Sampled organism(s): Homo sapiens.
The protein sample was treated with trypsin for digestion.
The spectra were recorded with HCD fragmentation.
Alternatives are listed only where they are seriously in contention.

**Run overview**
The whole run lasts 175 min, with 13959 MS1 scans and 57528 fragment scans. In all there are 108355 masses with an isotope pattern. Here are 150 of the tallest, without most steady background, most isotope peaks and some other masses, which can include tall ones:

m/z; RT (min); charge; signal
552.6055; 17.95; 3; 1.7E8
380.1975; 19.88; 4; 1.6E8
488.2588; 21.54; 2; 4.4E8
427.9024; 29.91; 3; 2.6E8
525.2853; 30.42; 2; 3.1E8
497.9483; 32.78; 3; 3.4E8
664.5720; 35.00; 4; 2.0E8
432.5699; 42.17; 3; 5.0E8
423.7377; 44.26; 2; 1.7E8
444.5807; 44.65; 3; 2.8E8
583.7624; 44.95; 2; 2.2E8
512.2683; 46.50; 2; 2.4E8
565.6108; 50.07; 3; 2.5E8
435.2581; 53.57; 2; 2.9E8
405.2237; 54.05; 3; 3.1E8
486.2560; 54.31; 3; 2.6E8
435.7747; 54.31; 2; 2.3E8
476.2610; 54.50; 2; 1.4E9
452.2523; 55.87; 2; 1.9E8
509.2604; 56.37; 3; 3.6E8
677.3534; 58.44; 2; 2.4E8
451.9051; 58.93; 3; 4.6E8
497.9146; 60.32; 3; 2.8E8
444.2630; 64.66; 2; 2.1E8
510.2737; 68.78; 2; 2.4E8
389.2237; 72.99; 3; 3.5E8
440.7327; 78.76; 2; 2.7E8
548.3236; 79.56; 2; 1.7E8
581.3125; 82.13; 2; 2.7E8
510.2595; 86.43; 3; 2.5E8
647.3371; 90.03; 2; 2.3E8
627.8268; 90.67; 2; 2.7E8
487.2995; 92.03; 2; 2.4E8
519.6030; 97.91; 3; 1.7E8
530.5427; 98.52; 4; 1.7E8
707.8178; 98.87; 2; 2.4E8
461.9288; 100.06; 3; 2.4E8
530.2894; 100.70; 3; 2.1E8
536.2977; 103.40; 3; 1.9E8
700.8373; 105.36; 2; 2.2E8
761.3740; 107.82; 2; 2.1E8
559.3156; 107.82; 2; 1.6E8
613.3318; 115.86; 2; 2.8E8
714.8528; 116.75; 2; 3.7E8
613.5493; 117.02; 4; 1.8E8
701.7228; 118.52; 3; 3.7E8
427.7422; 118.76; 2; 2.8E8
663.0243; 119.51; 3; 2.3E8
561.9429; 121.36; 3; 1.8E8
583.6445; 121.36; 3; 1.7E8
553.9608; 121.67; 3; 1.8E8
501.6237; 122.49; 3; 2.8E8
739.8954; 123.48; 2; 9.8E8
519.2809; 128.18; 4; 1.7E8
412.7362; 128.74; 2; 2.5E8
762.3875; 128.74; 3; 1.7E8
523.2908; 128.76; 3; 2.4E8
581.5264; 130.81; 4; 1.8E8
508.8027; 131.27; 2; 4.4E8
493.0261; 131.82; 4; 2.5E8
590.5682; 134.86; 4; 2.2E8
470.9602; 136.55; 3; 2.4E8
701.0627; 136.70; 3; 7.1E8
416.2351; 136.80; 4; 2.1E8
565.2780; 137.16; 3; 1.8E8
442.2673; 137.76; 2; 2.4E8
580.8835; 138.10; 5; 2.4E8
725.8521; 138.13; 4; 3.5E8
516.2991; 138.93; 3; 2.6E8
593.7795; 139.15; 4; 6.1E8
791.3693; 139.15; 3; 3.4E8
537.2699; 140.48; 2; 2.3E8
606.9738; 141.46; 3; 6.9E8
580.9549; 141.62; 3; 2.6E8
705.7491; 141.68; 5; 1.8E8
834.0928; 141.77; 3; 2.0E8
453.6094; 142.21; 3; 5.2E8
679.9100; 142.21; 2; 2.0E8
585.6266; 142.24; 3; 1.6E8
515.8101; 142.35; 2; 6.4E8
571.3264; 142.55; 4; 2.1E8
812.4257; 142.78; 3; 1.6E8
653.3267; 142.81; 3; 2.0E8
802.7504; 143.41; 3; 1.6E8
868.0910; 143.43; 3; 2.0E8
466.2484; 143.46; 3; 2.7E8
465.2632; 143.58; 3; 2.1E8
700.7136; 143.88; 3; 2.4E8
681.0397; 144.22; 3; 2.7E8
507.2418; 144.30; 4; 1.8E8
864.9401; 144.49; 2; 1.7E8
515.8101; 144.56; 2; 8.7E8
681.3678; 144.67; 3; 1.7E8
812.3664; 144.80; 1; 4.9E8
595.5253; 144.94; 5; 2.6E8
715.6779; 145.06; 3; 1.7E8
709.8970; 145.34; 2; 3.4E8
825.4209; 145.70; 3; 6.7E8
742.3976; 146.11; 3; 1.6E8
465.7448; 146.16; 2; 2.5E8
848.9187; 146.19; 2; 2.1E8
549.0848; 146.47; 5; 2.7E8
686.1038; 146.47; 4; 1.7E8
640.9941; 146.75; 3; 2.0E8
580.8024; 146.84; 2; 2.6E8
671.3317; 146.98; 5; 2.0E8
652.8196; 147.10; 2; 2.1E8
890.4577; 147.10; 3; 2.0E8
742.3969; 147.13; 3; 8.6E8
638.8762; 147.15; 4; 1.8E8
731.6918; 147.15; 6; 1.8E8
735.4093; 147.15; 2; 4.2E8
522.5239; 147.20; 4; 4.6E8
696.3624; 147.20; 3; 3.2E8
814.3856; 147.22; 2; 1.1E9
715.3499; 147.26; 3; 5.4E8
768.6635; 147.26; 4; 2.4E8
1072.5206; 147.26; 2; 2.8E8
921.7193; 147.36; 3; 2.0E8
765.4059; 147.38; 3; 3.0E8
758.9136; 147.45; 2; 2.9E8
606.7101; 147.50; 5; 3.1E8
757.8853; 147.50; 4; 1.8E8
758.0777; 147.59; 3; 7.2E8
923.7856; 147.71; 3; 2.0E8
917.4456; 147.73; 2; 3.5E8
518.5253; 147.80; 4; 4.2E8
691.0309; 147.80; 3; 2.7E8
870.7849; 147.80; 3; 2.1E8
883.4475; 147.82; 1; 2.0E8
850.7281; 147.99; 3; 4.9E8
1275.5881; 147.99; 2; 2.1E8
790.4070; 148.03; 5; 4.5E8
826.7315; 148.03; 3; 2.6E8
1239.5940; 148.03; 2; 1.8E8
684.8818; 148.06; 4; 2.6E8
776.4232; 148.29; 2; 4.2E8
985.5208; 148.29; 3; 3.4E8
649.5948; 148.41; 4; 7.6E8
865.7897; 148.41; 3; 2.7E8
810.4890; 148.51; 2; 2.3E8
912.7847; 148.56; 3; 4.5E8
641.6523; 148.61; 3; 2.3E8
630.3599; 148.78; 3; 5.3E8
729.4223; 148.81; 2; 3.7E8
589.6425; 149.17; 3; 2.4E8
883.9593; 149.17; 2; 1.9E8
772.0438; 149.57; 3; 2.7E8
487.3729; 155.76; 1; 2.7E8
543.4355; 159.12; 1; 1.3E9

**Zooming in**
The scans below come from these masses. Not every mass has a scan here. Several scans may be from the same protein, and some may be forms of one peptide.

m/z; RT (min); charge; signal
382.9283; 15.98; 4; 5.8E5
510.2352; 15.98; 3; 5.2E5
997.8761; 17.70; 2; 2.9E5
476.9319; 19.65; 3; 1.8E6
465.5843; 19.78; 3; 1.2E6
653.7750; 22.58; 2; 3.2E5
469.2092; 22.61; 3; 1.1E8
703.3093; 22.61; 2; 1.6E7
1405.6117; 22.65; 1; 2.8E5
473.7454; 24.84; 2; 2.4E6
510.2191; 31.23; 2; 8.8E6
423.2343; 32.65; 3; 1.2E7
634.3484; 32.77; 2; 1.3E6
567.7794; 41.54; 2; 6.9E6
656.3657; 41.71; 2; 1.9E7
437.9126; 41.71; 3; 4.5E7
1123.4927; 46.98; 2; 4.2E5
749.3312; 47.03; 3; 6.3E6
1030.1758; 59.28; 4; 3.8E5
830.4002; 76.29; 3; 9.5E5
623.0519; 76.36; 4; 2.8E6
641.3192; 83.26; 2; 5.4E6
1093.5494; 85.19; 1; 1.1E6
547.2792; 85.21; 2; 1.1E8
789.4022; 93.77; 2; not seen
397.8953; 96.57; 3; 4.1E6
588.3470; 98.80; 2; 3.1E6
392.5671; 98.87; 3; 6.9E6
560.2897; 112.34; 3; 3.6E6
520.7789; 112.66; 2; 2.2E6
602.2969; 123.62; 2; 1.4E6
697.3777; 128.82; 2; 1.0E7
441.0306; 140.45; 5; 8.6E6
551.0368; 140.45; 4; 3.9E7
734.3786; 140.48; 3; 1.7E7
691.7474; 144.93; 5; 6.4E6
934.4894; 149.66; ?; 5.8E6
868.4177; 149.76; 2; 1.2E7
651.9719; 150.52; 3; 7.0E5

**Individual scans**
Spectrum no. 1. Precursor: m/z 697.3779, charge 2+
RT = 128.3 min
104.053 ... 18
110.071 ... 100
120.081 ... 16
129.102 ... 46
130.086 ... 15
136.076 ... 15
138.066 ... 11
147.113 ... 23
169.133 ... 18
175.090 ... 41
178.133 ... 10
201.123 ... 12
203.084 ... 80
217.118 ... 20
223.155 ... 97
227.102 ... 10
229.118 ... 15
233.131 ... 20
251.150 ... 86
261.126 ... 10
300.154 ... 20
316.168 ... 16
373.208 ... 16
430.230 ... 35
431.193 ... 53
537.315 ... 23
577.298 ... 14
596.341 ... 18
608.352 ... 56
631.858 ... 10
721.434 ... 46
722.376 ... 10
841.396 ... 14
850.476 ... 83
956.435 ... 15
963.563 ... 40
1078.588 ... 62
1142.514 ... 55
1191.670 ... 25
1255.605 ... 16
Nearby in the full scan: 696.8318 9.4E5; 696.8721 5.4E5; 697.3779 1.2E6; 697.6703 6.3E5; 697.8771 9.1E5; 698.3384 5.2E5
Candidates:
* MALDIEIAAYRK, 99%
Interpreted peaks: y1 (147.113), y4 (537.315), y5 (608.352), y6 (721.434), y7 (850.476), y8 (963.563), y9 (1078.588), y10 (1191.670), y10(2+) (596.341), y11(2+) (631.858), b2 (203.084), b3 (316.168), b4 (431.193), y1-18 (129.102), y1-17 (130.086), a2 (175.090), int LD-28 (201.123), int LD (229.118), int ALD (300.154), immonium M (104.053), immonium Y (136.076)
Likely co-fragmented peptide: HLWDYTFGPEK (2+, m/z 696.83): b2 (251.150), y3 (373.208), y4 (430.230), y5 (577.298), y8 (956.435), y9 (1142.514), y10 (1255.605)

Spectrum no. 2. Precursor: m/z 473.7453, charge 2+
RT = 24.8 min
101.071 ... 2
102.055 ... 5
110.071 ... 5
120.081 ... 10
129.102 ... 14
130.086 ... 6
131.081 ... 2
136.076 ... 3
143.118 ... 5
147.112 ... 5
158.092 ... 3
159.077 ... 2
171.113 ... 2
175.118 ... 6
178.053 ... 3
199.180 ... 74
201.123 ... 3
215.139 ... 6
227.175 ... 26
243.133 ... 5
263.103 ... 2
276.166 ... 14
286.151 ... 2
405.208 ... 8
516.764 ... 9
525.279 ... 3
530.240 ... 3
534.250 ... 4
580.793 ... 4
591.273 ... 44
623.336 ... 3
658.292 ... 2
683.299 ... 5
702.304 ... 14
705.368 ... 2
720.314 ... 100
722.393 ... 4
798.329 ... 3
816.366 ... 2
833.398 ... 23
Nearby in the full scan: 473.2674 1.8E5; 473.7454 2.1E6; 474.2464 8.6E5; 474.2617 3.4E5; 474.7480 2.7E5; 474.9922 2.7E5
Candidates:
* LLEGEETR, 99%
Interpreted peaks: y1 (175.118), y2 (276.166), y3 (405.208), y4 (534.250), y5 (591.273), y6 (720.314), y7 (833.398), b2 (227.175), y1-17 (158.092), y6-18 (702.304), y7-17 (816.366), a2 (199.180), int LE-28 (215.139), int LE (243.133), immonium E (102.055)

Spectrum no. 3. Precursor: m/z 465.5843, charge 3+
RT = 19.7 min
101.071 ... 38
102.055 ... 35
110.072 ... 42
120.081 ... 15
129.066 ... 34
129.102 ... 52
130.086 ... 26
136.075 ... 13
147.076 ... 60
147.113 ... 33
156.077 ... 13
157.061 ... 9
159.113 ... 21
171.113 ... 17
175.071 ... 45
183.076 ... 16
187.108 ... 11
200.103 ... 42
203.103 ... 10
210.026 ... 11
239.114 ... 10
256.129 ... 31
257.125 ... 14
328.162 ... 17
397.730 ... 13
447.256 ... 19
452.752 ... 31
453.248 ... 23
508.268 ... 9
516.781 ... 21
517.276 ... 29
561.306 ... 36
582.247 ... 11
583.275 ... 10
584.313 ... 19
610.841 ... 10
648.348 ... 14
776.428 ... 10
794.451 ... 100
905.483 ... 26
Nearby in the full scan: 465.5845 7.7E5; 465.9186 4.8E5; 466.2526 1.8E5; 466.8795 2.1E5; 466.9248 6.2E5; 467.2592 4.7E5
Candidates:
* SSVAQQPLHTAQK, 99%
Interpreted peaks: y1 (147.113), y4 (447.256), y5 (584.313), y7 (794.451), y7(2+) (397.730), y10(2+) (561.306), y11(2+) (610.841), b2 (175.071), y1-18 (129.102), y1-17 (130.086), y8-17 (905.483), y8-18(2+) (452.752), y8-17(2+) (453.248), y9-18(2+) (516.781), y9-17(2+) (517.276), b2-18 (157.061), b3-18 (256.129), a2 (147.076), int SV-28 (159.113), int VA (171.113), int SV (187.108), int AQ (200.103), int HT (239.114), int QQ (257.125), int AQQ (328.162), int PLHTAQ (648.348), immonium Q (101.071), immonium H (110.072)

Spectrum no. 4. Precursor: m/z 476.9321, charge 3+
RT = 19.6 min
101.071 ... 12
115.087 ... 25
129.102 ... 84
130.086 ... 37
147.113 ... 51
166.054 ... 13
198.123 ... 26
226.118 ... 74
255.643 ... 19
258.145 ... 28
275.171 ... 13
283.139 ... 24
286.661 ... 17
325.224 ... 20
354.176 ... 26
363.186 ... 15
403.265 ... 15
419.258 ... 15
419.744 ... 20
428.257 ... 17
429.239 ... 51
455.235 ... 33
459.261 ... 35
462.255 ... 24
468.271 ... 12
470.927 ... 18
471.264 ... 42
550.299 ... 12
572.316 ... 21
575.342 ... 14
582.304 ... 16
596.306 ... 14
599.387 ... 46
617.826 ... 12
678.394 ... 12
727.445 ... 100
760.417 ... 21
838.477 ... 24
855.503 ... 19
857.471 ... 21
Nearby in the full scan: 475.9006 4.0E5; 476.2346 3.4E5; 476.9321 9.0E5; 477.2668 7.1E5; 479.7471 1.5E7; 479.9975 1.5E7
Candidates:
* REGKTPGQIVSEK, 99%
Interpreted peaks: y1 (147.113), y3 (363.186), y4 (462.255), y5 (575.342), y7 (760.417), y8 (857.471), y8(2+) (429.239), b4 (471.264), b5 (572.316), b5(2+) (286.661), y1-18 (129.102), y1-17 (130.086), y2-18 (258.145), prec-18(3+) (470.927), int PGQ (283.139), immonium Q (101.071)

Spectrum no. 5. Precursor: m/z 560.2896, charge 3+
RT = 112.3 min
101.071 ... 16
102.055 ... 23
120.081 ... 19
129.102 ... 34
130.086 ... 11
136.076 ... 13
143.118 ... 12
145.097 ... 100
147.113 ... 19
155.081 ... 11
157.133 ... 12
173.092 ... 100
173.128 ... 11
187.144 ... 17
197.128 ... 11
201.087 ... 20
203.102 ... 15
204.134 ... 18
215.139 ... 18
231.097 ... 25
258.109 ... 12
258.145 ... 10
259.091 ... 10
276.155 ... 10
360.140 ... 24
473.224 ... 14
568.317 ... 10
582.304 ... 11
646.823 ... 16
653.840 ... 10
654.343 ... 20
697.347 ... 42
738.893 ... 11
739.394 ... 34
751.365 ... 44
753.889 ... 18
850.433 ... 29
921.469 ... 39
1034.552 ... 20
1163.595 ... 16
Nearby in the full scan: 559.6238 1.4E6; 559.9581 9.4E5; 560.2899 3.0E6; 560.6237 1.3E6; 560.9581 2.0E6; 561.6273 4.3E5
Candidates:
* TAITEELAVSMKEEK, 99%
Interpreted peaks: y1 (147.113), y2 (276.155), y3(2+) (203.102), y6 (751.365), y7 (850.433), y8 (921.469), y9 (1034.552), y10 (1163.595), y10(2+) (582.304), y11(2+) (646.823), y12(2+) (697.347), y13(2+) (753.889), b2 (173.092), y1-18 (129.102), y1-17 (130.086), y2-18 (258.145), b2-18 (155.081), a2 (145.097), int IT-28 (187.144), int IT-18 (197.128), int IT (215.139), int TE (231.097), int EE (259.091), int TEE (360.140), int ITEE (473.224), immonium E (102.055)

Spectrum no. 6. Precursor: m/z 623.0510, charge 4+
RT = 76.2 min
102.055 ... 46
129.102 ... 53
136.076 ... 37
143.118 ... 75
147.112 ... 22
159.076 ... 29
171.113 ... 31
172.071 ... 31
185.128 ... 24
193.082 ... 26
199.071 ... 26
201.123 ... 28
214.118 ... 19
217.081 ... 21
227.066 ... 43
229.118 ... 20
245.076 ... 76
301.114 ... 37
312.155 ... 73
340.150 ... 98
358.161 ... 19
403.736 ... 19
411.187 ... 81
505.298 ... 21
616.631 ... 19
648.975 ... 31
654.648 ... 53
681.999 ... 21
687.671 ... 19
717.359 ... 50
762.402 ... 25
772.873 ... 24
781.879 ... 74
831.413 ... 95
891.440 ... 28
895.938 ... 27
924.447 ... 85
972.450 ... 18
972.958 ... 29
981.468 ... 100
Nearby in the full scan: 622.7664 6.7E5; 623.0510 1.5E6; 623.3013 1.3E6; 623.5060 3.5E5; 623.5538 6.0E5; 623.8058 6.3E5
Candidates:
* EDIAVNGEVEGKEEVEQETKEK, 99%
Interpreted peaks: y1 (147.112), y4 (505.298), y6 (762.402), y7 (891.440), y12(2+) (717.359), y13(2+) (781.879), y14(2+) (831.413), y15(2+) (895.938), y16(2+) (924.447), y16(3+) (616.631), y17(2+) (981.468), y17(3+) (654.648), y18(3+) (687.671), b2 (245.076), b3 (358.161), y1-18 (129.102), y13-18(2+) (772.873), y17-17(2+) (972.958), b2-18 (227.066), b3-18 (340.150), b4-18 (411.187), a1 (102.055), a2 (217.081), int AV-28 (143.118), int AV (171.113), int NG (172.071), int IA (185.128), int DI-28 (201.123), int VN (214.118), int DI (229.118), int NGE (301.114)

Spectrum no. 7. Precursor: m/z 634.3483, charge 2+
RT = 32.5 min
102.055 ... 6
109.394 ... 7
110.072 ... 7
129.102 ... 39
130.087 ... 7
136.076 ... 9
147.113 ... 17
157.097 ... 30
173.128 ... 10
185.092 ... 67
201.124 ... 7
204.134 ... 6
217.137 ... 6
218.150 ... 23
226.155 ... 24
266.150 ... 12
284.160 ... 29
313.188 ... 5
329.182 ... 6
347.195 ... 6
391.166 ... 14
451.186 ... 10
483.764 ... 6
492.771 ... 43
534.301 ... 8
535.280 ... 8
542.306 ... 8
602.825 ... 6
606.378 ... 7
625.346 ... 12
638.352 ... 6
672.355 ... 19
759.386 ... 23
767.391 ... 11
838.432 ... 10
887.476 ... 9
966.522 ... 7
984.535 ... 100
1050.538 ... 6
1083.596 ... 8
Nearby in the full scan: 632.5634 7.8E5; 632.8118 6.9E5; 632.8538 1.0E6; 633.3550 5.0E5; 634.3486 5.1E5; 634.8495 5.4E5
Candidates:
* SPVPKSPVEEAK, 99%
Interpreted peaks: y1 (147.113), y2 (218.150), y3 (347.195), y6 (672.355), y7 (759.386), y8 (887.476), y9 (984.535), y9(2+) (492.771), y10 (1083.596), y10(2+) (542.306), b2 (185.092), b3 (284.160), b10 (1050.538), y1-18 (129.102), y1-17 (130.087), y2-17 (201.124), y3-18 (329.182), y9-18 (966.522), y9-18(2+) (483.764), b3-18 (266.150), a2 (157.097), prec-18(2+) (625.346), int PK (226.155), int PKS (313.188), int PKSPVE (638.352), immonium E (102.055)

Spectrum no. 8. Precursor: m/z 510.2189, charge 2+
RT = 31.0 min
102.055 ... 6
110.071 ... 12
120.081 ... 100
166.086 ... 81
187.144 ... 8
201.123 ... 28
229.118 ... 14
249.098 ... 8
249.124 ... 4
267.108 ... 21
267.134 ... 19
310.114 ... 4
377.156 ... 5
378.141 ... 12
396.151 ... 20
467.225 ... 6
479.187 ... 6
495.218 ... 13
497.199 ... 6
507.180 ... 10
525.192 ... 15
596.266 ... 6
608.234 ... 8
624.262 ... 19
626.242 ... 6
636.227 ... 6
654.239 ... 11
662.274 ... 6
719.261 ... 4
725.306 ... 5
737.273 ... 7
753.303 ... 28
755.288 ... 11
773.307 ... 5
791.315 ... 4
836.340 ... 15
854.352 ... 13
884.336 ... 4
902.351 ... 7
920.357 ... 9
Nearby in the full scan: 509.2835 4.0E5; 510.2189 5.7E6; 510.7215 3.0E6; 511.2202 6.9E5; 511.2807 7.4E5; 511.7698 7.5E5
Candidates:
* VEEHEETF, 99%
Interpreted peaks: y1 (166.086), y2 (267.134), y5 (662.274), y6 (791.315), y7 (920.357), b2 (229.118), b4 (495.218), b5 (624.262), b6 (753.303), b6(2+) (377.156), b7 (854.352), y2-18 (249.124), y6-18 (773.307), y7-18 (902.351), b7-18 (836.340), a2 (201.123), a4 (467.225), a5 (596.266), a6 (725.306), int EH-18 (249.098), int EH (267.108), int EEH-18 (378.141), int EEH (396.151), int HEET (497.199), int EEHE (525.192), immonium E (102.055), immonium H (110.071), immonium F (120.081)

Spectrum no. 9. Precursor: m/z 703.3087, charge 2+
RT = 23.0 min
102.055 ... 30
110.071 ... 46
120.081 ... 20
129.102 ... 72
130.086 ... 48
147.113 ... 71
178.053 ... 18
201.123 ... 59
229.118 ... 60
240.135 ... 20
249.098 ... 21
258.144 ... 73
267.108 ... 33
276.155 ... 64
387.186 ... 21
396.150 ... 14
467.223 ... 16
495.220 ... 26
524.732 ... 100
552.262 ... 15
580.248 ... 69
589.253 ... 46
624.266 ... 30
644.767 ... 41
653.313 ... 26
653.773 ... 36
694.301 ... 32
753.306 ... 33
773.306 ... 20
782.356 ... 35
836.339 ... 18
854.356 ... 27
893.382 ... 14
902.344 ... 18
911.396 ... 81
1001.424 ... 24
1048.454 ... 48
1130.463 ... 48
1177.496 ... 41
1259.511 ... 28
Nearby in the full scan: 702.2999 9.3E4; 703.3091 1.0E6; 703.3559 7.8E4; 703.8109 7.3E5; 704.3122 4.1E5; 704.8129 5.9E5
Against scan 8, the neutral mass is about 386.18 Da heavier. Shared peaks include scan 8's b2, b4, b5, b6 and b7. Moved by the same mass: scan 8's y1 to 552.262 (y4 here), y2 to 653.313 (y5 here), y5 to 1048.454 (y8 here), y6 to 1177.496 (y9 here).
Candidates:
* VEEHEETFEEK, 99%
Interpreted peaks: y1 (147.113), y2 (276.155), y4 (552.262), y5 (653.313), y6 (782.356), y7 (911.396), y8 (1048.454), y8(2+) (524.732), y9 (1177.496), y9(2+) (589.253), y10(2+) (653.773), b2 (229.118), b4 (495.220), b5 (624.266), b6 (753.306), b7 (854.356), b8 (1001.424), b9 (1130.463), b10 (1259.511), y1-18 (129.102), y1-17 (130.086), y2-18 (258.144), y3-18 (387.186), y7-18 (893.382), y9-18(2+) (580.248), y10-18(2+) (644.767), b7-18 (836.339), a2 (201.123), a4 (467.223), prec-18(2+) (694.301), int EH-18 (249.098), int EH (267.108), int EEH (396.150), immonium E (102.055), immonium H (110.071), immonium F (120.081)

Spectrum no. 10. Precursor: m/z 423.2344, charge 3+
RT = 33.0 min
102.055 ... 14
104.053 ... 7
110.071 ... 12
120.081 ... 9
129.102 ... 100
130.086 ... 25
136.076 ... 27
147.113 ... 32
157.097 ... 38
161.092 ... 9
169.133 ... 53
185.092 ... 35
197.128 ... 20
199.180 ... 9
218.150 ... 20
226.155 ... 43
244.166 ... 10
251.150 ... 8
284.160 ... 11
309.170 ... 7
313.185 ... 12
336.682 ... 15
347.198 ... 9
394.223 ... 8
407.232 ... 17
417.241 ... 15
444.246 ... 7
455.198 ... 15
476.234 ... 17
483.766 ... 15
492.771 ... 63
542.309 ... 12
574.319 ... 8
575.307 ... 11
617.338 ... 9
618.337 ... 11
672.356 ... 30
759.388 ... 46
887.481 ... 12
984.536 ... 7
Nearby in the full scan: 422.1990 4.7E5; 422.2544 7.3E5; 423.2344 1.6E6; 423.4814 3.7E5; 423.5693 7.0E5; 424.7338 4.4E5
The same neutral mass as scan 7, at another charge and at about the same time. Shared peaks include that scan's y1, y2, y6, y7, y8, y9, y9(2+) and y10(2+).
Candidates:
* SPVPKSPVEEAK, 99%
Interpreted peaks: y1 (147.113), y2 (218.150), y4 (476.234), y5 (575.307), y6 (672.356), y6(2+) (336.682), y7 (759.388), y8 (887.481), y8(2+) (444.246), y9 (984.536), y9(2+) (492.771), y10(2+) (542.309), y11(3+) (394.223), b2 (185.092), b3 (284.160), y1-18 (129.102), y1-17 (130.086), y9-18(2+) (483.766), a2 (157.097), int PV-28 (169.133), int PV (197.128), int PK (226.155), int PKS (313.185), immonium E (102.055)

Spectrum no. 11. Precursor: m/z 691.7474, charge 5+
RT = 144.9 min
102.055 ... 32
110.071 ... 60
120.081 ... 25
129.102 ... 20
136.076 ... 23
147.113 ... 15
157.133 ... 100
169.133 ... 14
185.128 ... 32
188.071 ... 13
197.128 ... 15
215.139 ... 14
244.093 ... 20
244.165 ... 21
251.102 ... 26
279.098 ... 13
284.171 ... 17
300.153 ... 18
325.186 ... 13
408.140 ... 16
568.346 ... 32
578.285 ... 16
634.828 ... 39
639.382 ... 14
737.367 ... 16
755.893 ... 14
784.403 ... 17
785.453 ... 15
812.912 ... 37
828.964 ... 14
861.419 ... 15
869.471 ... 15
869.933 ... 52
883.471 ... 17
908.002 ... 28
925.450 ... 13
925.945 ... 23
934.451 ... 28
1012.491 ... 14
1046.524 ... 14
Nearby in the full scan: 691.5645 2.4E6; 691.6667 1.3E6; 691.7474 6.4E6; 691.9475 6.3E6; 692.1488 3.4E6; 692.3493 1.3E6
Candidates:
* AIDYEIQRQINELENGGEILNETRSFHHK as its M+1 isotope, 85%
Interpreted peaks: y1 (147.113), y2 (284.171), y9(2+) (578.285), y10(2+) (634.828), y12(2+) (755.893), y13(2+) (784.403), y14(2+) (812.912), y15(2+) (869.933), y16(2+) (934.451), b2 (185.128), b3 (300.153), b12(2+) (737.367), y1-18 (129.102), y15-17(2+) (861.419), y16-18(2+) (925.450), y16-17(2+) (925.945), a2 (157.133), int NE (244.093), int DY-28 (251.102), int DY (279.098), int DYE (408.140), immonium E (102.055), immonium H (110.071), immonium F (120.081), immonium Y (136.076)

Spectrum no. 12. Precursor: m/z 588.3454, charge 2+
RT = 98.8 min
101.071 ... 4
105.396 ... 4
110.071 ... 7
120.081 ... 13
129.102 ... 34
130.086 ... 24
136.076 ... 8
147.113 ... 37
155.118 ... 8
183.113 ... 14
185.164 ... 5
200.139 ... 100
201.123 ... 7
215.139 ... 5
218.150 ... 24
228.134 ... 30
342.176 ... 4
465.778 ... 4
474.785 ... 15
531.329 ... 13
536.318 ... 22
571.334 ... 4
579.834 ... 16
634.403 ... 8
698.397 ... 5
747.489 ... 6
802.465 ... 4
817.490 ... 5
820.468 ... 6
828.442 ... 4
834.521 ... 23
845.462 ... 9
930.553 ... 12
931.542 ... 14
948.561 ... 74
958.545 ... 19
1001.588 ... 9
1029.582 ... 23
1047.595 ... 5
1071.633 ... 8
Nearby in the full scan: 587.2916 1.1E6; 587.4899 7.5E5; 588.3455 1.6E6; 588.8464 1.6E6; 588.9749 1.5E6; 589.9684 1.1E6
Candidates:
* NLNSIRFLAK, 99%
Interpreted peaks: y1 (147.113), y2 (218.150), y5 (634.403), y6 (747.489), y7 (834.521), y8 (948.561), y8(2+) (474.785), y9(2+) (531.329), b2 (228.134), b3 (342.176), b6 (698.397), b7 (845.462), b8 (958.545), b9 (1029.582), y1-18 (129.102), y1-17 (130.086), y2-17 (201.123), y7-17 (817.490), y8-18 (930.553), y8-17 (931.542), y8-18(2+) (465.778), b7-17 (828.442), a2 (200.139), a9 (1001.588), prec-17(2+) (579.834), immonium F (120.081)

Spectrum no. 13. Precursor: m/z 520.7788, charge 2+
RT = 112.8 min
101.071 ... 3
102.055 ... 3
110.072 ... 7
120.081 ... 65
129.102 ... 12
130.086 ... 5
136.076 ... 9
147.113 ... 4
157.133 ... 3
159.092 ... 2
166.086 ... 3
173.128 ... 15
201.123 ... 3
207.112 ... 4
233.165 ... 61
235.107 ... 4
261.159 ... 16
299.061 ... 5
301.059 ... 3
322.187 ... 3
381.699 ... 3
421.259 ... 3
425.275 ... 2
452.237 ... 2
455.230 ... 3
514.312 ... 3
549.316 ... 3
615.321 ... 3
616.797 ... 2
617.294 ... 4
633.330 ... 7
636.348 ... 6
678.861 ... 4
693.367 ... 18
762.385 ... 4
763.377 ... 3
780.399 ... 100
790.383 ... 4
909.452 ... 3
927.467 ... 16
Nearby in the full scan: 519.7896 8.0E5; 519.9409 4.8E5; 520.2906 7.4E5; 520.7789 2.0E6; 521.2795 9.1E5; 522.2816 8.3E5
Candidates:
* LFSGSQVRF, 99%
Interpreted peaks: y1 (166.086), y2 (322.187), y3 (421.259), y4 (549.316), y5 (636.348), y6 (693.367), y7 (780.399), y8 (927.467), b2 (261.159), y7-18 (762.385), y7-17 (763.377), y7-18(2+) (381.699), y8-18 (909.452), y8-18(2+) (455.230), a2 (233.165), int FS-28 (207.112), int FS (235.107), immonium Q (101.071), immonium F (120.081)

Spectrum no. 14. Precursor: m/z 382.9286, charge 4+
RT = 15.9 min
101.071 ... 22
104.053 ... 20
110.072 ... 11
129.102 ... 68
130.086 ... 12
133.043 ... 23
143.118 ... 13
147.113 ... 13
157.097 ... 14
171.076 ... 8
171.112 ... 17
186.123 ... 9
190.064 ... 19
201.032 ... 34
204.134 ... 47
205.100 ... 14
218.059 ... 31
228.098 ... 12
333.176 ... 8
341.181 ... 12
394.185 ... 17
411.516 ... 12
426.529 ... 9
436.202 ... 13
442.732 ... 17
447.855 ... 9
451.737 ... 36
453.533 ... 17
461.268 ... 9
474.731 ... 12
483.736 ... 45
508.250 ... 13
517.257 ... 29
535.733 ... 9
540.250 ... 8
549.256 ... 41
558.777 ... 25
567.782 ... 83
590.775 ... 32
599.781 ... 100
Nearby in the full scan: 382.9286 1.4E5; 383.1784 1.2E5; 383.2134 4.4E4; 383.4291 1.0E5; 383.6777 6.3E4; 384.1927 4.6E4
Candidates:
* LGC(+57.02)TMSM(+15.99)RDKEGK, 98%
Interpreted peaks: y1 (147.113), y2 (204.134), y3 (333.176), y4 (461.268), y8(2+) (483.736), y9(2+) (549.256), y10(2+) (599.781), y11(3+) (453.533), b2 (171.112), y1-18 (129.102), y1-17 (130.086), y2-18 (186.123), y8-64(2+) (451.737), y8-18(2+) (474.731), y9-64(2+) (517.257), y9-18(2+) (540.250), y10-64(2+) (567.782), y10-18(2+) (590.775), a2 (143.118), int GC(+57.02)-28 (190.064), int GC(+57.02) (218.059), immonium M (104.053), immonium C(cam) (133.043)

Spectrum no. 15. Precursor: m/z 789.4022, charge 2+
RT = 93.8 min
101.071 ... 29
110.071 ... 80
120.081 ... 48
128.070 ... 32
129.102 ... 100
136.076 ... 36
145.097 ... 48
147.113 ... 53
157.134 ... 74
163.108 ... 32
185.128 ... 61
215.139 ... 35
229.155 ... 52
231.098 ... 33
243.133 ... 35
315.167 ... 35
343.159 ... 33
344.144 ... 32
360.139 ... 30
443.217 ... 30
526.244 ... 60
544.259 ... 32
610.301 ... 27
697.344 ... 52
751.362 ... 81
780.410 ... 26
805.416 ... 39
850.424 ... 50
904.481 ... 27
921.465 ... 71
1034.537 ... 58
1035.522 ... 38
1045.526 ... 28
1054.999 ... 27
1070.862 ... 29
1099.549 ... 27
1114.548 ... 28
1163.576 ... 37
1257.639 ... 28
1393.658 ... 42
Compared with scan 5, the neutral mass is about 101.06 Da lighter. Shared peaks include scan 5's y1, y6, y7, y8, y9, y10 and y12(2+).
Candidates:
* AITEELAVSMKEEK, 90%
Interpreted peaks: y1 (147.113), y6 (751.362), y7 (850.424), y8 (921.465), y9 (1034.537), y10 (1163.576), y12(2+) (697.344), b2 (185.128), b5 (544.259), b10 (1045.526), y1-18 (129.102), b5-18 (526.244), a2 (157.134), prec-18(2+) (780.410), int TEE (360.139)

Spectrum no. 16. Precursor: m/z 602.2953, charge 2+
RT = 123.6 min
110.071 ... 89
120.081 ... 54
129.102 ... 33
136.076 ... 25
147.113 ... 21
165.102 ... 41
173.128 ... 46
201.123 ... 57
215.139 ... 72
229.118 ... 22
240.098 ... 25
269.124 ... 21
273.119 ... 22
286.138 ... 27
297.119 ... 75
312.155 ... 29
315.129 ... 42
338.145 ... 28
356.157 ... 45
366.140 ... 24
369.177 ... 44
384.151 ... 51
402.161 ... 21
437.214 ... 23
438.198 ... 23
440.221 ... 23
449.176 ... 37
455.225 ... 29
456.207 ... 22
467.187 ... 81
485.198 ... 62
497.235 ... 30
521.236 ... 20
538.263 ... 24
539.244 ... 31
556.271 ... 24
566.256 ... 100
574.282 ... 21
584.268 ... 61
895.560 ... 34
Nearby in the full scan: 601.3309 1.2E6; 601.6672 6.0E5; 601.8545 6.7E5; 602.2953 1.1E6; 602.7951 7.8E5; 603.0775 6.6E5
Candidates: none found

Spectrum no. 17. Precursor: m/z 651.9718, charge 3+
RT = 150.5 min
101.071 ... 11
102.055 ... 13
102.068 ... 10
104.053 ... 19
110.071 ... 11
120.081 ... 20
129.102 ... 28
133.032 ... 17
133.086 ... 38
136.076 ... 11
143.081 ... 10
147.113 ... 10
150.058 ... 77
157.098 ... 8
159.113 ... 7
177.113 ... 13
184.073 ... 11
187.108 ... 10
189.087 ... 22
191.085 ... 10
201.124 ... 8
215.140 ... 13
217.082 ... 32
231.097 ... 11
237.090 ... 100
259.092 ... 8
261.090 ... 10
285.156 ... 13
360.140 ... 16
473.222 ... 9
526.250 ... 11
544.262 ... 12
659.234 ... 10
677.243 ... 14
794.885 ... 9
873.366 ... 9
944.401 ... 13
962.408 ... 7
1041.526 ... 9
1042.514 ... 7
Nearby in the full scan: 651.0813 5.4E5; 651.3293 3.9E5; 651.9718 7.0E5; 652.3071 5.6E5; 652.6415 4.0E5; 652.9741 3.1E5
Candidates:
* SEMEEALTAITEELAVSM, 90%
Interpreted peaks: y1 (150.058), y2 (237.090), b2 (217.082), b6 (677.243), b9 (962.408), b6-18 (659.234), b8-18 (873.366), b9-18 (944.401), a2 (189.087), int VS-28 (159.113), int VS (187.108), int LT (215.140), int TE (231.097), int EE (259.092), int EM (261.090), int TEE (360.140), int ITEE (473.222), immonium E (102.055), immonium M (104.053)

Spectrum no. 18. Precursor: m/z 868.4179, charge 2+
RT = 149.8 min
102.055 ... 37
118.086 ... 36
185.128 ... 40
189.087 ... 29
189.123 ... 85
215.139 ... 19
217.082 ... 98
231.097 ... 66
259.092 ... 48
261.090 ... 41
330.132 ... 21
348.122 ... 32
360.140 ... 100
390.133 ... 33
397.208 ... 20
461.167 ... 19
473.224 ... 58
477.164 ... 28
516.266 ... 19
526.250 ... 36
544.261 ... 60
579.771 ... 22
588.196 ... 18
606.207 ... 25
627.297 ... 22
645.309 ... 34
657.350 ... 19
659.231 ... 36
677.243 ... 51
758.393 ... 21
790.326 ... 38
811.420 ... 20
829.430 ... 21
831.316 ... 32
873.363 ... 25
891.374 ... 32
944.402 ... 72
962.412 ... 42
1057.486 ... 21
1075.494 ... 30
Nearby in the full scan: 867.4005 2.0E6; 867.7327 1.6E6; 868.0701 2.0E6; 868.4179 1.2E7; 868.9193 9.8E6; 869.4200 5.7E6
Compared with scan 17, the neutral mass is about 218.07 Da lighter. Shared peaks include that scan's b2, b6 and b9.
Candidates:
* SEMEEALTAITEELAV, 99%
Interpreted peaks: y1 (118.086), y2 (189.123), b2 (217.082), b3 (348.122), b4 (477.164), b5 (606.207), b6 (677.243), b7 (790.326), b8 (891.374), b9 (962.412), b10 (1075.494), b5-18 (588.196), b6-18 (659.231), b8-18 (873.363), b9-18 (944.402), b10-18 (1057.486), a2 (189.087), int AL (185.128), int LT (215.139), int TE (231.097), int EE (259.092), int EM (261.090), int EEA (330.132), int TEE (360.140), int EME (390.133), int MEEA (461.167), int ITEE (473.224), immonium E (102.055)

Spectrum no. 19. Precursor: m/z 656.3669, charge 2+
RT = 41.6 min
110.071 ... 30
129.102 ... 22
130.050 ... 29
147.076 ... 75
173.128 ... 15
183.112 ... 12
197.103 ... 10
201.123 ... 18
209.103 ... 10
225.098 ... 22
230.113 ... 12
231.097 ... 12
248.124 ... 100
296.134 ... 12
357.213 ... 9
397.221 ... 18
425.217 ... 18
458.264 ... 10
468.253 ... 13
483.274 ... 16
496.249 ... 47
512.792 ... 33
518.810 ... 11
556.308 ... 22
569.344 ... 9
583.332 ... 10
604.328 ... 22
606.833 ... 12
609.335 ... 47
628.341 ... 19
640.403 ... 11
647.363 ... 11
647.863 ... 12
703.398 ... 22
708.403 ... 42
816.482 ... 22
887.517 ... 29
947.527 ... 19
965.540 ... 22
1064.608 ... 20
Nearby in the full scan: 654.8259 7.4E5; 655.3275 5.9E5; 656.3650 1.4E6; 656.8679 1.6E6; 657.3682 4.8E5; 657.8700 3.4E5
Candidates:
* VTSHAIVKEVTQ, 99%
Interpreted peaks: y1 (147.076), y2 (248.124), y5 (604.328), y6 (703.398), y7 (816.482), y8 (887.517), y9(2+) (512.792), y10(2+) (556.308), y11(2+) (606.833), b2 (201.123), b4 (425.217), b5 (496.249), b6 (609.335), b7 (708.403), b9 (965.540), b9(2+) (483.274), b10 (1064.608), b11(2+) (583.332), y1-17 (130.050), y2-18 (230.113), y2-17 (231.097), b2-18 (183.112), b9-18 (947.527), a2 (173.128), a4 (397.221), a5 (468.253), prec-18(2+) (647.363), int SH-28 (197.103), int HA (209.103), int SH (225.098), int SHA (296.134), int VKE (357.213), immonium H (110.071), prec-18(2+) 13C (647.863)

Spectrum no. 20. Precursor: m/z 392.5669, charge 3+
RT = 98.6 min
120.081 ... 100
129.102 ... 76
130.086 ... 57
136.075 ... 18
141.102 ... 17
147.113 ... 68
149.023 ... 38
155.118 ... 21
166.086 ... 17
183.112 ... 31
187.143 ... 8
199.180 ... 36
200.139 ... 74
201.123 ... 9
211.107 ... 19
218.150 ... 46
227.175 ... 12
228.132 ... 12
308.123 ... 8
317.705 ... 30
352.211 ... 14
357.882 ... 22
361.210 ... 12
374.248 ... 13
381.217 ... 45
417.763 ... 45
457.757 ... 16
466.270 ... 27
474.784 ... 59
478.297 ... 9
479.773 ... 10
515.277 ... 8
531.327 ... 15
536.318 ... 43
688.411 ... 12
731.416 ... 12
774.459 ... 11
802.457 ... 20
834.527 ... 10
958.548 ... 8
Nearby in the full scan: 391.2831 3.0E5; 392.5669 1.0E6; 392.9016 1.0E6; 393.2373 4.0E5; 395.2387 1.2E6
Same neutral mass as scan 12, in a different charge state and at about the same time. Recurring here: scan 12's b2, b8, y1, y2, y7, y8(2+) and y9(2+).
Candidates:
* NLNSIRFLAK, 99%
Interpreted peaks: y1 (147.113), y2 (218.150), y4 (478.297), y5(2+) (317.705), y6(2+) (374.248), y7 (834.527), y7(2+) (417.763), y8(2+) (474.784), y9(2+) (531.327), b2 (228.132), b8 (958.548), b8(2+) (479.773), y1-18 (129.102), y1-17 (130.086), y2-17 (201.123), y8-17(2+) (466.270), b2-17 (211.107), a2 (200.139), immonium F (120.081)

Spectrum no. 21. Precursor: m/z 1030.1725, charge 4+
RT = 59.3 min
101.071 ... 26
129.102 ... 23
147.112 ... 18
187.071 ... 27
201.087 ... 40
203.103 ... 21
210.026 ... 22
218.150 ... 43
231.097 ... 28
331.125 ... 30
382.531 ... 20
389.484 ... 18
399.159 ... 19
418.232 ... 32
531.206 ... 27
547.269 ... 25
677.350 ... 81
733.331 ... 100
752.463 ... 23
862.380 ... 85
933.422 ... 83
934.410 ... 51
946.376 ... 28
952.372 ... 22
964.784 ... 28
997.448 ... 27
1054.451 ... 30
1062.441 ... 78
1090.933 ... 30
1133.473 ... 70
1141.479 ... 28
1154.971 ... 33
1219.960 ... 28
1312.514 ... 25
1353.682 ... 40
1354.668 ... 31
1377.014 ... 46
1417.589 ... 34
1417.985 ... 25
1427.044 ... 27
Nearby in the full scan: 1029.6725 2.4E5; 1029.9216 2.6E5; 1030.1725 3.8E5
Candidates:
* SDQAEEGGSEKEGSSEKEEGEQEEGETEAEAEGEEAEAK as its M+3 isotope, 85%
Interpreted peaks: y1 (147.112), y2 (218.150), y4 (418.232), y5 (547.269), y7 (733.331), y8 (862.380), y9 (933.422), y10 (1062.441), y32(3+) (1133.473), b3 (331.125), b5 (531.206), b27(2+) (1427.044), y1-18 (129.102), int EG (187.071), int AE (201.087), int ET-28 (203.103), int ET (231.097), immonium Q (101.071)

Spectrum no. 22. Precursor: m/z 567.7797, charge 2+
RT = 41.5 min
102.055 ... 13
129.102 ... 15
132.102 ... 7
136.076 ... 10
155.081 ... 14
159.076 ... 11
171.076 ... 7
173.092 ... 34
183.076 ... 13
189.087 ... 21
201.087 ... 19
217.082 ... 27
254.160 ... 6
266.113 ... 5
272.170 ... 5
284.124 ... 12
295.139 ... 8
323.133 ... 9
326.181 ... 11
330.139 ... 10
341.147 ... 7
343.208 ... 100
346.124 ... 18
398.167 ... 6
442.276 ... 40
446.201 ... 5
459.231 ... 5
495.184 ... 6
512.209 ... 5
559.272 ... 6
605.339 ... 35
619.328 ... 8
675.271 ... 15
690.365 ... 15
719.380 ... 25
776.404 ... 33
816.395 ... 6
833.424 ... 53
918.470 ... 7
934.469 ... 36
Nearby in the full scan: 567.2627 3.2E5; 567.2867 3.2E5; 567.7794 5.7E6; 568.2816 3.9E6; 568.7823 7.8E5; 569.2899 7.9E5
Candidates:
* SEEVATKEEL, 85%
Interpreted peaks: y1 (132.102), y5 (619.328), y6 (690.365), y8 (918.470), b2 (217.082), b3 (346.124), a2 (189.087), immonium E (102.055)

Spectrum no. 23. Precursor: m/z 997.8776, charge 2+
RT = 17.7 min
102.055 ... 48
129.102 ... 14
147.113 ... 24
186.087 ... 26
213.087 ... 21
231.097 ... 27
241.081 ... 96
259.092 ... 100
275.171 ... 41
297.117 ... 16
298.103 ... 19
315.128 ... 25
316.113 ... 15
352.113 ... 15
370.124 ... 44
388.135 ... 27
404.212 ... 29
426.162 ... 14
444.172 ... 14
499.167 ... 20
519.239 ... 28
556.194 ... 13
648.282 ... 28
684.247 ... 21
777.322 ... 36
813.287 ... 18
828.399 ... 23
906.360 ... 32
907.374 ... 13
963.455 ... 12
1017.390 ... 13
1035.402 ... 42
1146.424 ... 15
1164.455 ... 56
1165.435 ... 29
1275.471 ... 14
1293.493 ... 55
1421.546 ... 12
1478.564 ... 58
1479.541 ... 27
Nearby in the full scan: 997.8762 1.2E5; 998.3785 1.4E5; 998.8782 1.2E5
Candidates:
* EEEEGQEEEEEEDEGAK, 99%
Interpreted peaks: y1 (147.113), y3 (275.171), y4 (404.212), y5 (519.239), y6 (648.282), y7 (777.322), y8 (906.360), y9 (1035.402), y10 (1164.455), y11 (1293.493), y12 (1421.546), y13 (1478.564), b2 (259.092), b3 (388.135), y1-18 (129.102), y9-18 (1017.390), y10-18 (1146.424), y11-18 (1275.471), b2-18 (241.081), b3-18 (370.124), b4-18 (499.167), b5-18 (556.194), b6-18 (684.247), b7-18 (813.287), a1 (102.055), a2 (231.097), int GQ (186.087), int EGQ-18 (297.117), int EEG-18 (298.103), int EGQ (315.128), int EEG (316.113), int EEGQ (444.172)

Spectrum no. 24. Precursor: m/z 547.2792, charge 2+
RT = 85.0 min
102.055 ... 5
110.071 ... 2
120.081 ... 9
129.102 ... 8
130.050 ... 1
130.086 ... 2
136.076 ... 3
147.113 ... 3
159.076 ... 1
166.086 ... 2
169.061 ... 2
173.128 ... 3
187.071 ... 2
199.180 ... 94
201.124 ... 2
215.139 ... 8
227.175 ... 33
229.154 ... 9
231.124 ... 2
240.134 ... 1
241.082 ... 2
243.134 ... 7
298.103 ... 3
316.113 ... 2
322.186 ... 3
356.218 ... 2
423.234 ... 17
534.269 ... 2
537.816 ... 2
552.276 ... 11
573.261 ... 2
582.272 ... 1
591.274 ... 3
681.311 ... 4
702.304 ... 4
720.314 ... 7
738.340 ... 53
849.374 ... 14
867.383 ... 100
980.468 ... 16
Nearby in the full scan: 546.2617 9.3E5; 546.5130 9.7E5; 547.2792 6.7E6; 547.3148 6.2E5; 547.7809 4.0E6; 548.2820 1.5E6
Compared with scan 2, the neutral mass is about 147.07 Da heavier. Recurring here: scan 2's b2. Moved by the same mass: scan 2's y1 to 322.186 (y2 here), y2 to 423.234 (y3 here), y3 to 552.276 (y4 here), y5 to 738.340 (y6 here), y6 to 867.383 (y7 here).
Candidates:
* LLEGEETRF, 99%
Interpreted peaks: y1 (166.086), y2 (322.186), y3 (423.234), y4 (552.276), y6 (738.340), y7 (867.383), y8 (980.468), b2 (227.175), b3 (356.218), y4-18 (534.269), y7-18 (849.374), a2 (199.180), int EG-28 (159.076), int EG-18 (169.061), int EG (187.071), int LE-28 (215.139), int LE (243.134), int EGE-18 (298.103), int EGE (316.113), immonium E (102.055), immonium F (120.081)

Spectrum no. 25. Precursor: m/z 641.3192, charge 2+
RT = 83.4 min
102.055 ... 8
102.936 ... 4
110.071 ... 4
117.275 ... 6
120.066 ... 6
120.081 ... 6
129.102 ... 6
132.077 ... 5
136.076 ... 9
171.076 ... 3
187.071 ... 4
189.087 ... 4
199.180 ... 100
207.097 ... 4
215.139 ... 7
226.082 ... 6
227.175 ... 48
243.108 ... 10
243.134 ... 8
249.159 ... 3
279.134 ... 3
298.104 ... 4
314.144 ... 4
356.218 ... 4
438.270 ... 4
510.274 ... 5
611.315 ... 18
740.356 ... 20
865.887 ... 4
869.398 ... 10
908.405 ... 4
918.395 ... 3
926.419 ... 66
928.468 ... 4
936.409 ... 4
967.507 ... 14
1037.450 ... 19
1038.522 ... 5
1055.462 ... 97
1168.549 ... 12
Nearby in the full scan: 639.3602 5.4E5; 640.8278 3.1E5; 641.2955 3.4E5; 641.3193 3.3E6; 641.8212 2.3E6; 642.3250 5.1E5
Compared with scan 24, the neutral mass is about 188.08 Da heavier. Shared peaks include that scan's b2 and b3. Moved by the same mass: that scan's y3 to 611.315 (y5 here), y4 to 740.356 (y6 here), y6 to 926.419 (y8 here), y7 to 1055.462 (y9 here), y8 to 1168.549 (y10 here).
Candidates:
* LLEGEETRFST, 99%
Interpreted peaks: y1 (120.066), y2 (207.097), y5 (611.315), y6 (740.356), y7 (869.398), y8 (926.419), y9 (1055.462), y10 (1168.549), b2 (227.175), b3 (356.218), b8 (928.468), y1-18 (102.055), y2-18 (189.087), y8-18 (908.405), y9-18 (1037.450), a2 (199.180), int EG (187.071), int LE-28 (215.139), int LE (243.134), immonium F (120.081)

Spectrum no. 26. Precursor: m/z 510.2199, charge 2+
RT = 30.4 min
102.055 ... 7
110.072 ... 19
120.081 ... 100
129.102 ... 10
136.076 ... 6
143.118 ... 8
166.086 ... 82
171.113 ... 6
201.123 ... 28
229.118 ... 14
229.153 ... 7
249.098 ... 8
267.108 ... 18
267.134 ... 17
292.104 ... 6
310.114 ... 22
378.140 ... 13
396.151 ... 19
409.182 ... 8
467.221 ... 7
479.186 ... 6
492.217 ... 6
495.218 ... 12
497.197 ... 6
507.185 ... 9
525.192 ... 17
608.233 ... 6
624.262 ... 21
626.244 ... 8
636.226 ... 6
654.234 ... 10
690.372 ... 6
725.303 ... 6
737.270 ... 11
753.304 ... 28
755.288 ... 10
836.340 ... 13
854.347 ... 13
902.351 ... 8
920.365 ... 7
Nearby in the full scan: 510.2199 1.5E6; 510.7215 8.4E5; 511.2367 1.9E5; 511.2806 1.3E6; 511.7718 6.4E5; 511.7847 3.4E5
The same precursor as scan 8. The peaks in common include that scan's b2, b4, b5, b6, b7, y1, y2 and y7.
Candidates:
* VEEHEETF, 99%
Interpreted peaks: y1 (166.086), y2 (267.134), y7 (920.365), b2 (229.118), b4 (495.218), b5 (624.262), b6 (753.304), b7 (854.347), y7-18 (902.351), b7-18 (836.340), a2 (201.123), a4 (467.221), int EH-18 (249.098), int EH (267.108), int EEH-18 (378.140), int EEH (396.151), int HEET (497.197), int EEHE (525.192), immonium E (102.055), immonium H (110.072), immonium F (120.081)

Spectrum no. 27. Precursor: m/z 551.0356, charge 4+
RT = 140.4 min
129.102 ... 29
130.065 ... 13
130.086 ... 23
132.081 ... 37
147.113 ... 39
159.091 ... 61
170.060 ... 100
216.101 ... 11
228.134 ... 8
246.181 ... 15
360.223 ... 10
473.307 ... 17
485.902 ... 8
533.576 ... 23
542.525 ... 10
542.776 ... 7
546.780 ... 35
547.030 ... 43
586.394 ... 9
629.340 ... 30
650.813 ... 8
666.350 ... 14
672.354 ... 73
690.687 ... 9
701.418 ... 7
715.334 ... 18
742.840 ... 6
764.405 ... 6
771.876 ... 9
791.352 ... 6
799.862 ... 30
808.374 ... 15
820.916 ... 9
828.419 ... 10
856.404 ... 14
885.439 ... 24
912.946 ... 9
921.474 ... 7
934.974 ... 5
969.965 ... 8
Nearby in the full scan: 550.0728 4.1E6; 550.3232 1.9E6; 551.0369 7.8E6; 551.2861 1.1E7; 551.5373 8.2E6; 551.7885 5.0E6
Candidates:
* WEMARHLREYQDLLNVK, 99%
Interpreted peaks: y1 (147.113), y2 (246.181), y3 (360.223), y4 (473.307), y5 (586.394), y6 (701.418), y15(3+) (629.340), y16(3+) (672.354), b12(2+) (808.374), y1-18 (129.102), y1-17 (130.086), b12-17(2+) (799.862), b13-17(2+) (856.404), b14-17(2+) (912.946), b15-17(2+) (969.965), prec-17(4+) (546.780), int LN (228.134), immonium W (159.091), prec-17(4+) 13C (547.030)

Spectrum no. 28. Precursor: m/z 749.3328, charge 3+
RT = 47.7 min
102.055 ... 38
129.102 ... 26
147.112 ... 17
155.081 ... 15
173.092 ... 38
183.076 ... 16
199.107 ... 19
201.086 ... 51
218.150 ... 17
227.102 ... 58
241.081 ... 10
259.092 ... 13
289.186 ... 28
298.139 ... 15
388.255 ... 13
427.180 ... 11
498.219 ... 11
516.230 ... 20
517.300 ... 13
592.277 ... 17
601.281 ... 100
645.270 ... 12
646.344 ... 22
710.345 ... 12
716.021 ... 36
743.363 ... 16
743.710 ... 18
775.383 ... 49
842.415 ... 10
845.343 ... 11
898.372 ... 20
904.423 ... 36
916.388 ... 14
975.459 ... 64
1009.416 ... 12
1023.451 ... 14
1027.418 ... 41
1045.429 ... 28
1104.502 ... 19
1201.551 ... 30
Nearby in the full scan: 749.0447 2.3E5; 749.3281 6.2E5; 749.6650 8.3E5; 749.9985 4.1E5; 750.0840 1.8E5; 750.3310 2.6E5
Candidates:
* EAAEEKEEEPEAEEEEVAAK, 99%
Interpreted peaks: y1 (147.112), y2 (218.150), y3 (289.186), y4 (388.255), y5 (517.300), y6 (646.344), y7 (775.383), y8 (904.423), y9 (975.459), y10 (1104.502), y11 (1201.551), y11(2+) (601.281), y18(2+) (1023.451), b2 (201.086), b8 (916.388), b9 (1045.429), y1-18 (129.102), y11-18(2+) (592.277), b2-18 (183.076), b8-18 (898.372), b9-18 (1027.418), a1 (102.055), a2 (173.092), int EP-28 (199.107), int EP (227.102), int EE-18 (241.081), int EE (259.092), int PEA (298.139), int EPEA (427.180), int EEKE (516.230)

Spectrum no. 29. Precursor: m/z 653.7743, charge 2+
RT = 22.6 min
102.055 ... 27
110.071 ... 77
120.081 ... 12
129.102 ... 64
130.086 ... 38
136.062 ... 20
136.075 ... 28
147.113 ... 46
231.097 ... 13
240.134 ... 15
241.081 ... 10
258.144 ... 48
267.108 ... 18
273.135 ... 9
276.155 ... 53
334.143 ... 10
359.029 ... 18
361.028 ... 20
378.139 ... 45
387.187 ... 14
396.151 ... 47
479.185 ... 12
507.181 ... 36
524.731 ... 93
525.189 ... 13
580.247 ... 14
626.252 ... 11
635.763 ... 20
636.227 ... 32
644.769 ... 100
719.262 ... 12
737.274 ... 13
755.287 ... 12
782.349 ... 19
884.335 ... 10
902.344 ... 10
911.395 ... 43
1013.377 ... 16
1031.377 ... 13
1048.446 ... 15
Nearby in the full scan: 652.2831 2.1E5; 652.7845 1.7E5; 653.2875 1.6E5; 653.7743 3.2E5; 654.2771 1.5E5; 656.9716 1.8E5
Relative to scan 9, the neutral mass is about 99.07 Da lighter. The two peak together, so the shorter may have broken off the longer in the ion source. The peaks in common include scan 9's y1, y2, y6, y7, y8 and y8(2+). Shifted by that mass: that scan's b4 to 396.151 (b3 here), b5 to 525.189 (b4 here), b7 to 755.287 (b6 here), b8 to 902.344 (b7 here), b9 to 1031.377 (b8 here).
Candidates:
* EEHEETFEEK, 99%
Interpreted peaks: y1 (147.113), y2 (276.155), y6 (782.349), y7 (911.395), y8 (1048.446), y8(2+) (524.731), b3 (396.151), b4 (525.189), b6 (755.287), b6(2+) (378.139), b7 (902.344), b8 (1031.377), y1-18 (129.102), y1-17 (130.086), y2-18 (258.144), y3-18 (387.187), y9-18(2+) (580.247), b2-18 (241.081), b4-18 (507.181), b5-18 (636.227), b6-18 (737.274), b7-18 (884.335), b8-18 (1013.377), a1 (102.055), a2 (231.097), prec-18(2+) (644.769), int EH (267.108), immonium H (110.071), immonium F (120.081)

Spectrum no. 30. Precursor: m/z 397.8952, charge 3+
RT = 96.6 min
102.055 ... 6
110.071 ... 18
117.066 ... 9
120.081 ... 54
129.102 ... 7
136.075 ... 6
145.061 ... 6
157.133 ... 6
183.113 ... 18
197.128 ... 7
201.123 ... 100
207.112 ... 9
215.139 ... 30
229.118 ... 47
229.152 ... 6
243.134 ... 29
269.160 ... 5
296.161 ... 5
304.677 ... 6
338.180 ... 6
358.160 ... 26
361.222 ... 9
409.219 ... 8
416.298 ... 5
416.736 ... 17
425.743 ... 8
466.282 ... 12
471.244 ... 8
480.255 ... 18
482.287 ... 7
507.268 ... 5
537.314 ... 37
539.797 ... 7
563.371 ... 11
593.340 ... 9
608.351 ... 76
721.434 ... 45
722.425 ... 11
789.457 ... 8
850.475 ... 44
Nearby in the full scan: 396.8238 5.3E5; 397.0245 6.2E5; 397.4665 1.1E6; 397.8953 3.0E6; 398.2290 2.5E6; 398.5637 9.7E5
Relative to scan 1, the neutral mass is about 202.08 Da lighter. The peaks in common include that scan's y4, y5, y6 and y7. Shifted by that mass: that scan's b4 to 229.118 (b2 here).
Candidates:
* LDIEIAAYRK, 99%
Interpreted peaks: y3 (466.282), y4 (537.314), y4(2+) (269.160), y5 (608.351), y5(2+) (304.677), y6 (721.434), y6(2+) (361.222), y7 (850.475), y7(2+) (425.743), y8(2+) (482.287), y9(2+) (539.797), b2 (229.118), b4 (471.244), y1-18 (129.102), y7-18(2+) (416.736), a2 (201.123), int IE-28 (215.139), int IE (243.134), int DIE (358.160), immonium E (102.055), immonium Y (136.075)

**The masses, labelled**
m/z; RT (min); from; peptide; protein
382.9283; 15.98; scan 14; LGC(+57.02)TMSM(+15.99)RDKEGK; GATB
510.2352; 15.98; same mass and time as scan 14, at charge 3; LGC(+57.02)TMSM(+15.99)RDKEGK; GATB
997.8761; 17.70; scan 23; EEEEGQEEEEEEDEGAK; NEFM
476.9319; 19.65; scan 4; REGKTPGQIVSEK; GATB
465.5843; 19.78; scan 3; SSVAQQPLHTAQK; GATB
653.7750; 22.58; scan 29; EEHEETFEEK; NEFM
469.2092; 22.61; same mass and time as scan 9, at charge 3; VEEHEETFEEK; NEFM
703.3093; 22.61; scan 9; VEEHEETFEEK; NEFM
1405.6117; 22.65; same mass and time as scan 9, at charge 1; VEEHEETFEEK; NEFM
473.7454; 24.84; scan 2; LLEGEETR; NEFM (or a close relative)
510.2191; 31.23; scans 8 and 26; VEEHEETF; NEFM
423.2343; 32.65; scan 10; SPVPKSPVEEAK; NEFM
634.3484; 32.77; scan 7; SPVPKSPVEEAK; NEFM
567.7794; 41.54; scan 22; SEEVATKEEL; NEFM
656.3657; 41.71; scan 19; VTSHAIVKEVTQ; NEFM
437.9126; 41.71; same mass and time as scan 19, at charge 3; VTSHAIVKEVTQ; NEFM
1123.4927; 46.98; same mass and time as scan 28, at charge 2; EAAEEKEEEPEAEEEEVAAK; NEFM
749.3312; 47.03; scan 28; EAAEEKEEEPEAEEEEVAAK; NEFM
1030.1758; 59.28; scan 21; SDQAEEGGSEKEGSSEKEEGEQEEGETEAEAEGEEAEAK as its M+3 isotope; NEFM
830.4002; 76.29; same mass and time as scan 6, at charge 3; EDIAVNGEVEGKEEVEQETKEK; NEFM
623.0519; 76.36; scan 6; EDIAVNGEVEGKEEVEQETKEK; NEFM
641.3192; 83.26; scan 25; LLEGEETRFST; NEFM (or a close relative)
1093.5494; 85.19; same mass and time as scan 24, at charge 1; LLEGEETRF; NEFM (or a close relative)
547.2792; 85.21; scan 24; LLEGEETRF; NEFM (or a close relative)
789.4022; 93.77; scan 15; AITEELAVSMKEEK; NEFM
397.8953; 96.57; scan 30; LDIEIAAYRK; NEFM (or a close relative)
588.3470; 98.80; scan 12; NLNSIRFLAK; GATB
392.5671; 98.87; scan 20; NLNSIRFLAK; GATB
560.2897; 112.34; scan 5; TAITEELAVSMKEEK; NEFM
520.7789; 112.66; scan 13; LFSGSQVRF; GATB
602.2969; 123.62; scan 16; not assigned; -
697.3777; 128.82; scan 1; MALDIEIAAYRK; NEFM (or a close relative)
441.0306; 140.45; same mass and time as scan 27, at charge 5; WEMARHLREYQDLLNVK; NEFM
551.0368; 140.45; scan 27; WEMARHLREYQDLLNVK; NEFM
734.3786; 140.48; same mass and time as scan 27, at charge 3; WEMARHLREYQDLLNVK; NEFM
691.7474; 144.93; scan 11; AIDYEIQRQINELENGGEILNETRSFHHK as its M+1 isotope; GATB
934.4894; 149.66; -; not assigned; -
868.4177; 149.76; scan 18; SEMEEALTAITEELAV; NEFM
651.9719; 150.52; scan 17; SEMEEALTAITEELAVSM; NEFM

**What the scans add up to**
- Scans 1, 2, 5, 6, 7, 8, 9, 10, 15, 17, 18, 19, 21, 22, 23, 24, 25, 26, 27, 28, 29 and 30: 20 peptides of Neurofilament medium polypeptide (NEFM, P07197). These scans cover residues 375-414, 467-488, 490-509, 528-583, 592-601, 680-691, 798-819, 883-893 and 903-914 of its 916 residues. 5 of the peptides could also come from a close relative.
- Scans 3, 4, 11, 12, 13, 14 and 20: 6 peptides of Glutamyl-tRNA(Gln) amidotransferase subunit B, mitochondrial (GATB, O75879). These scans cover residues 43-55, 81-89, 281-332 and 478-490 of its 557 residues.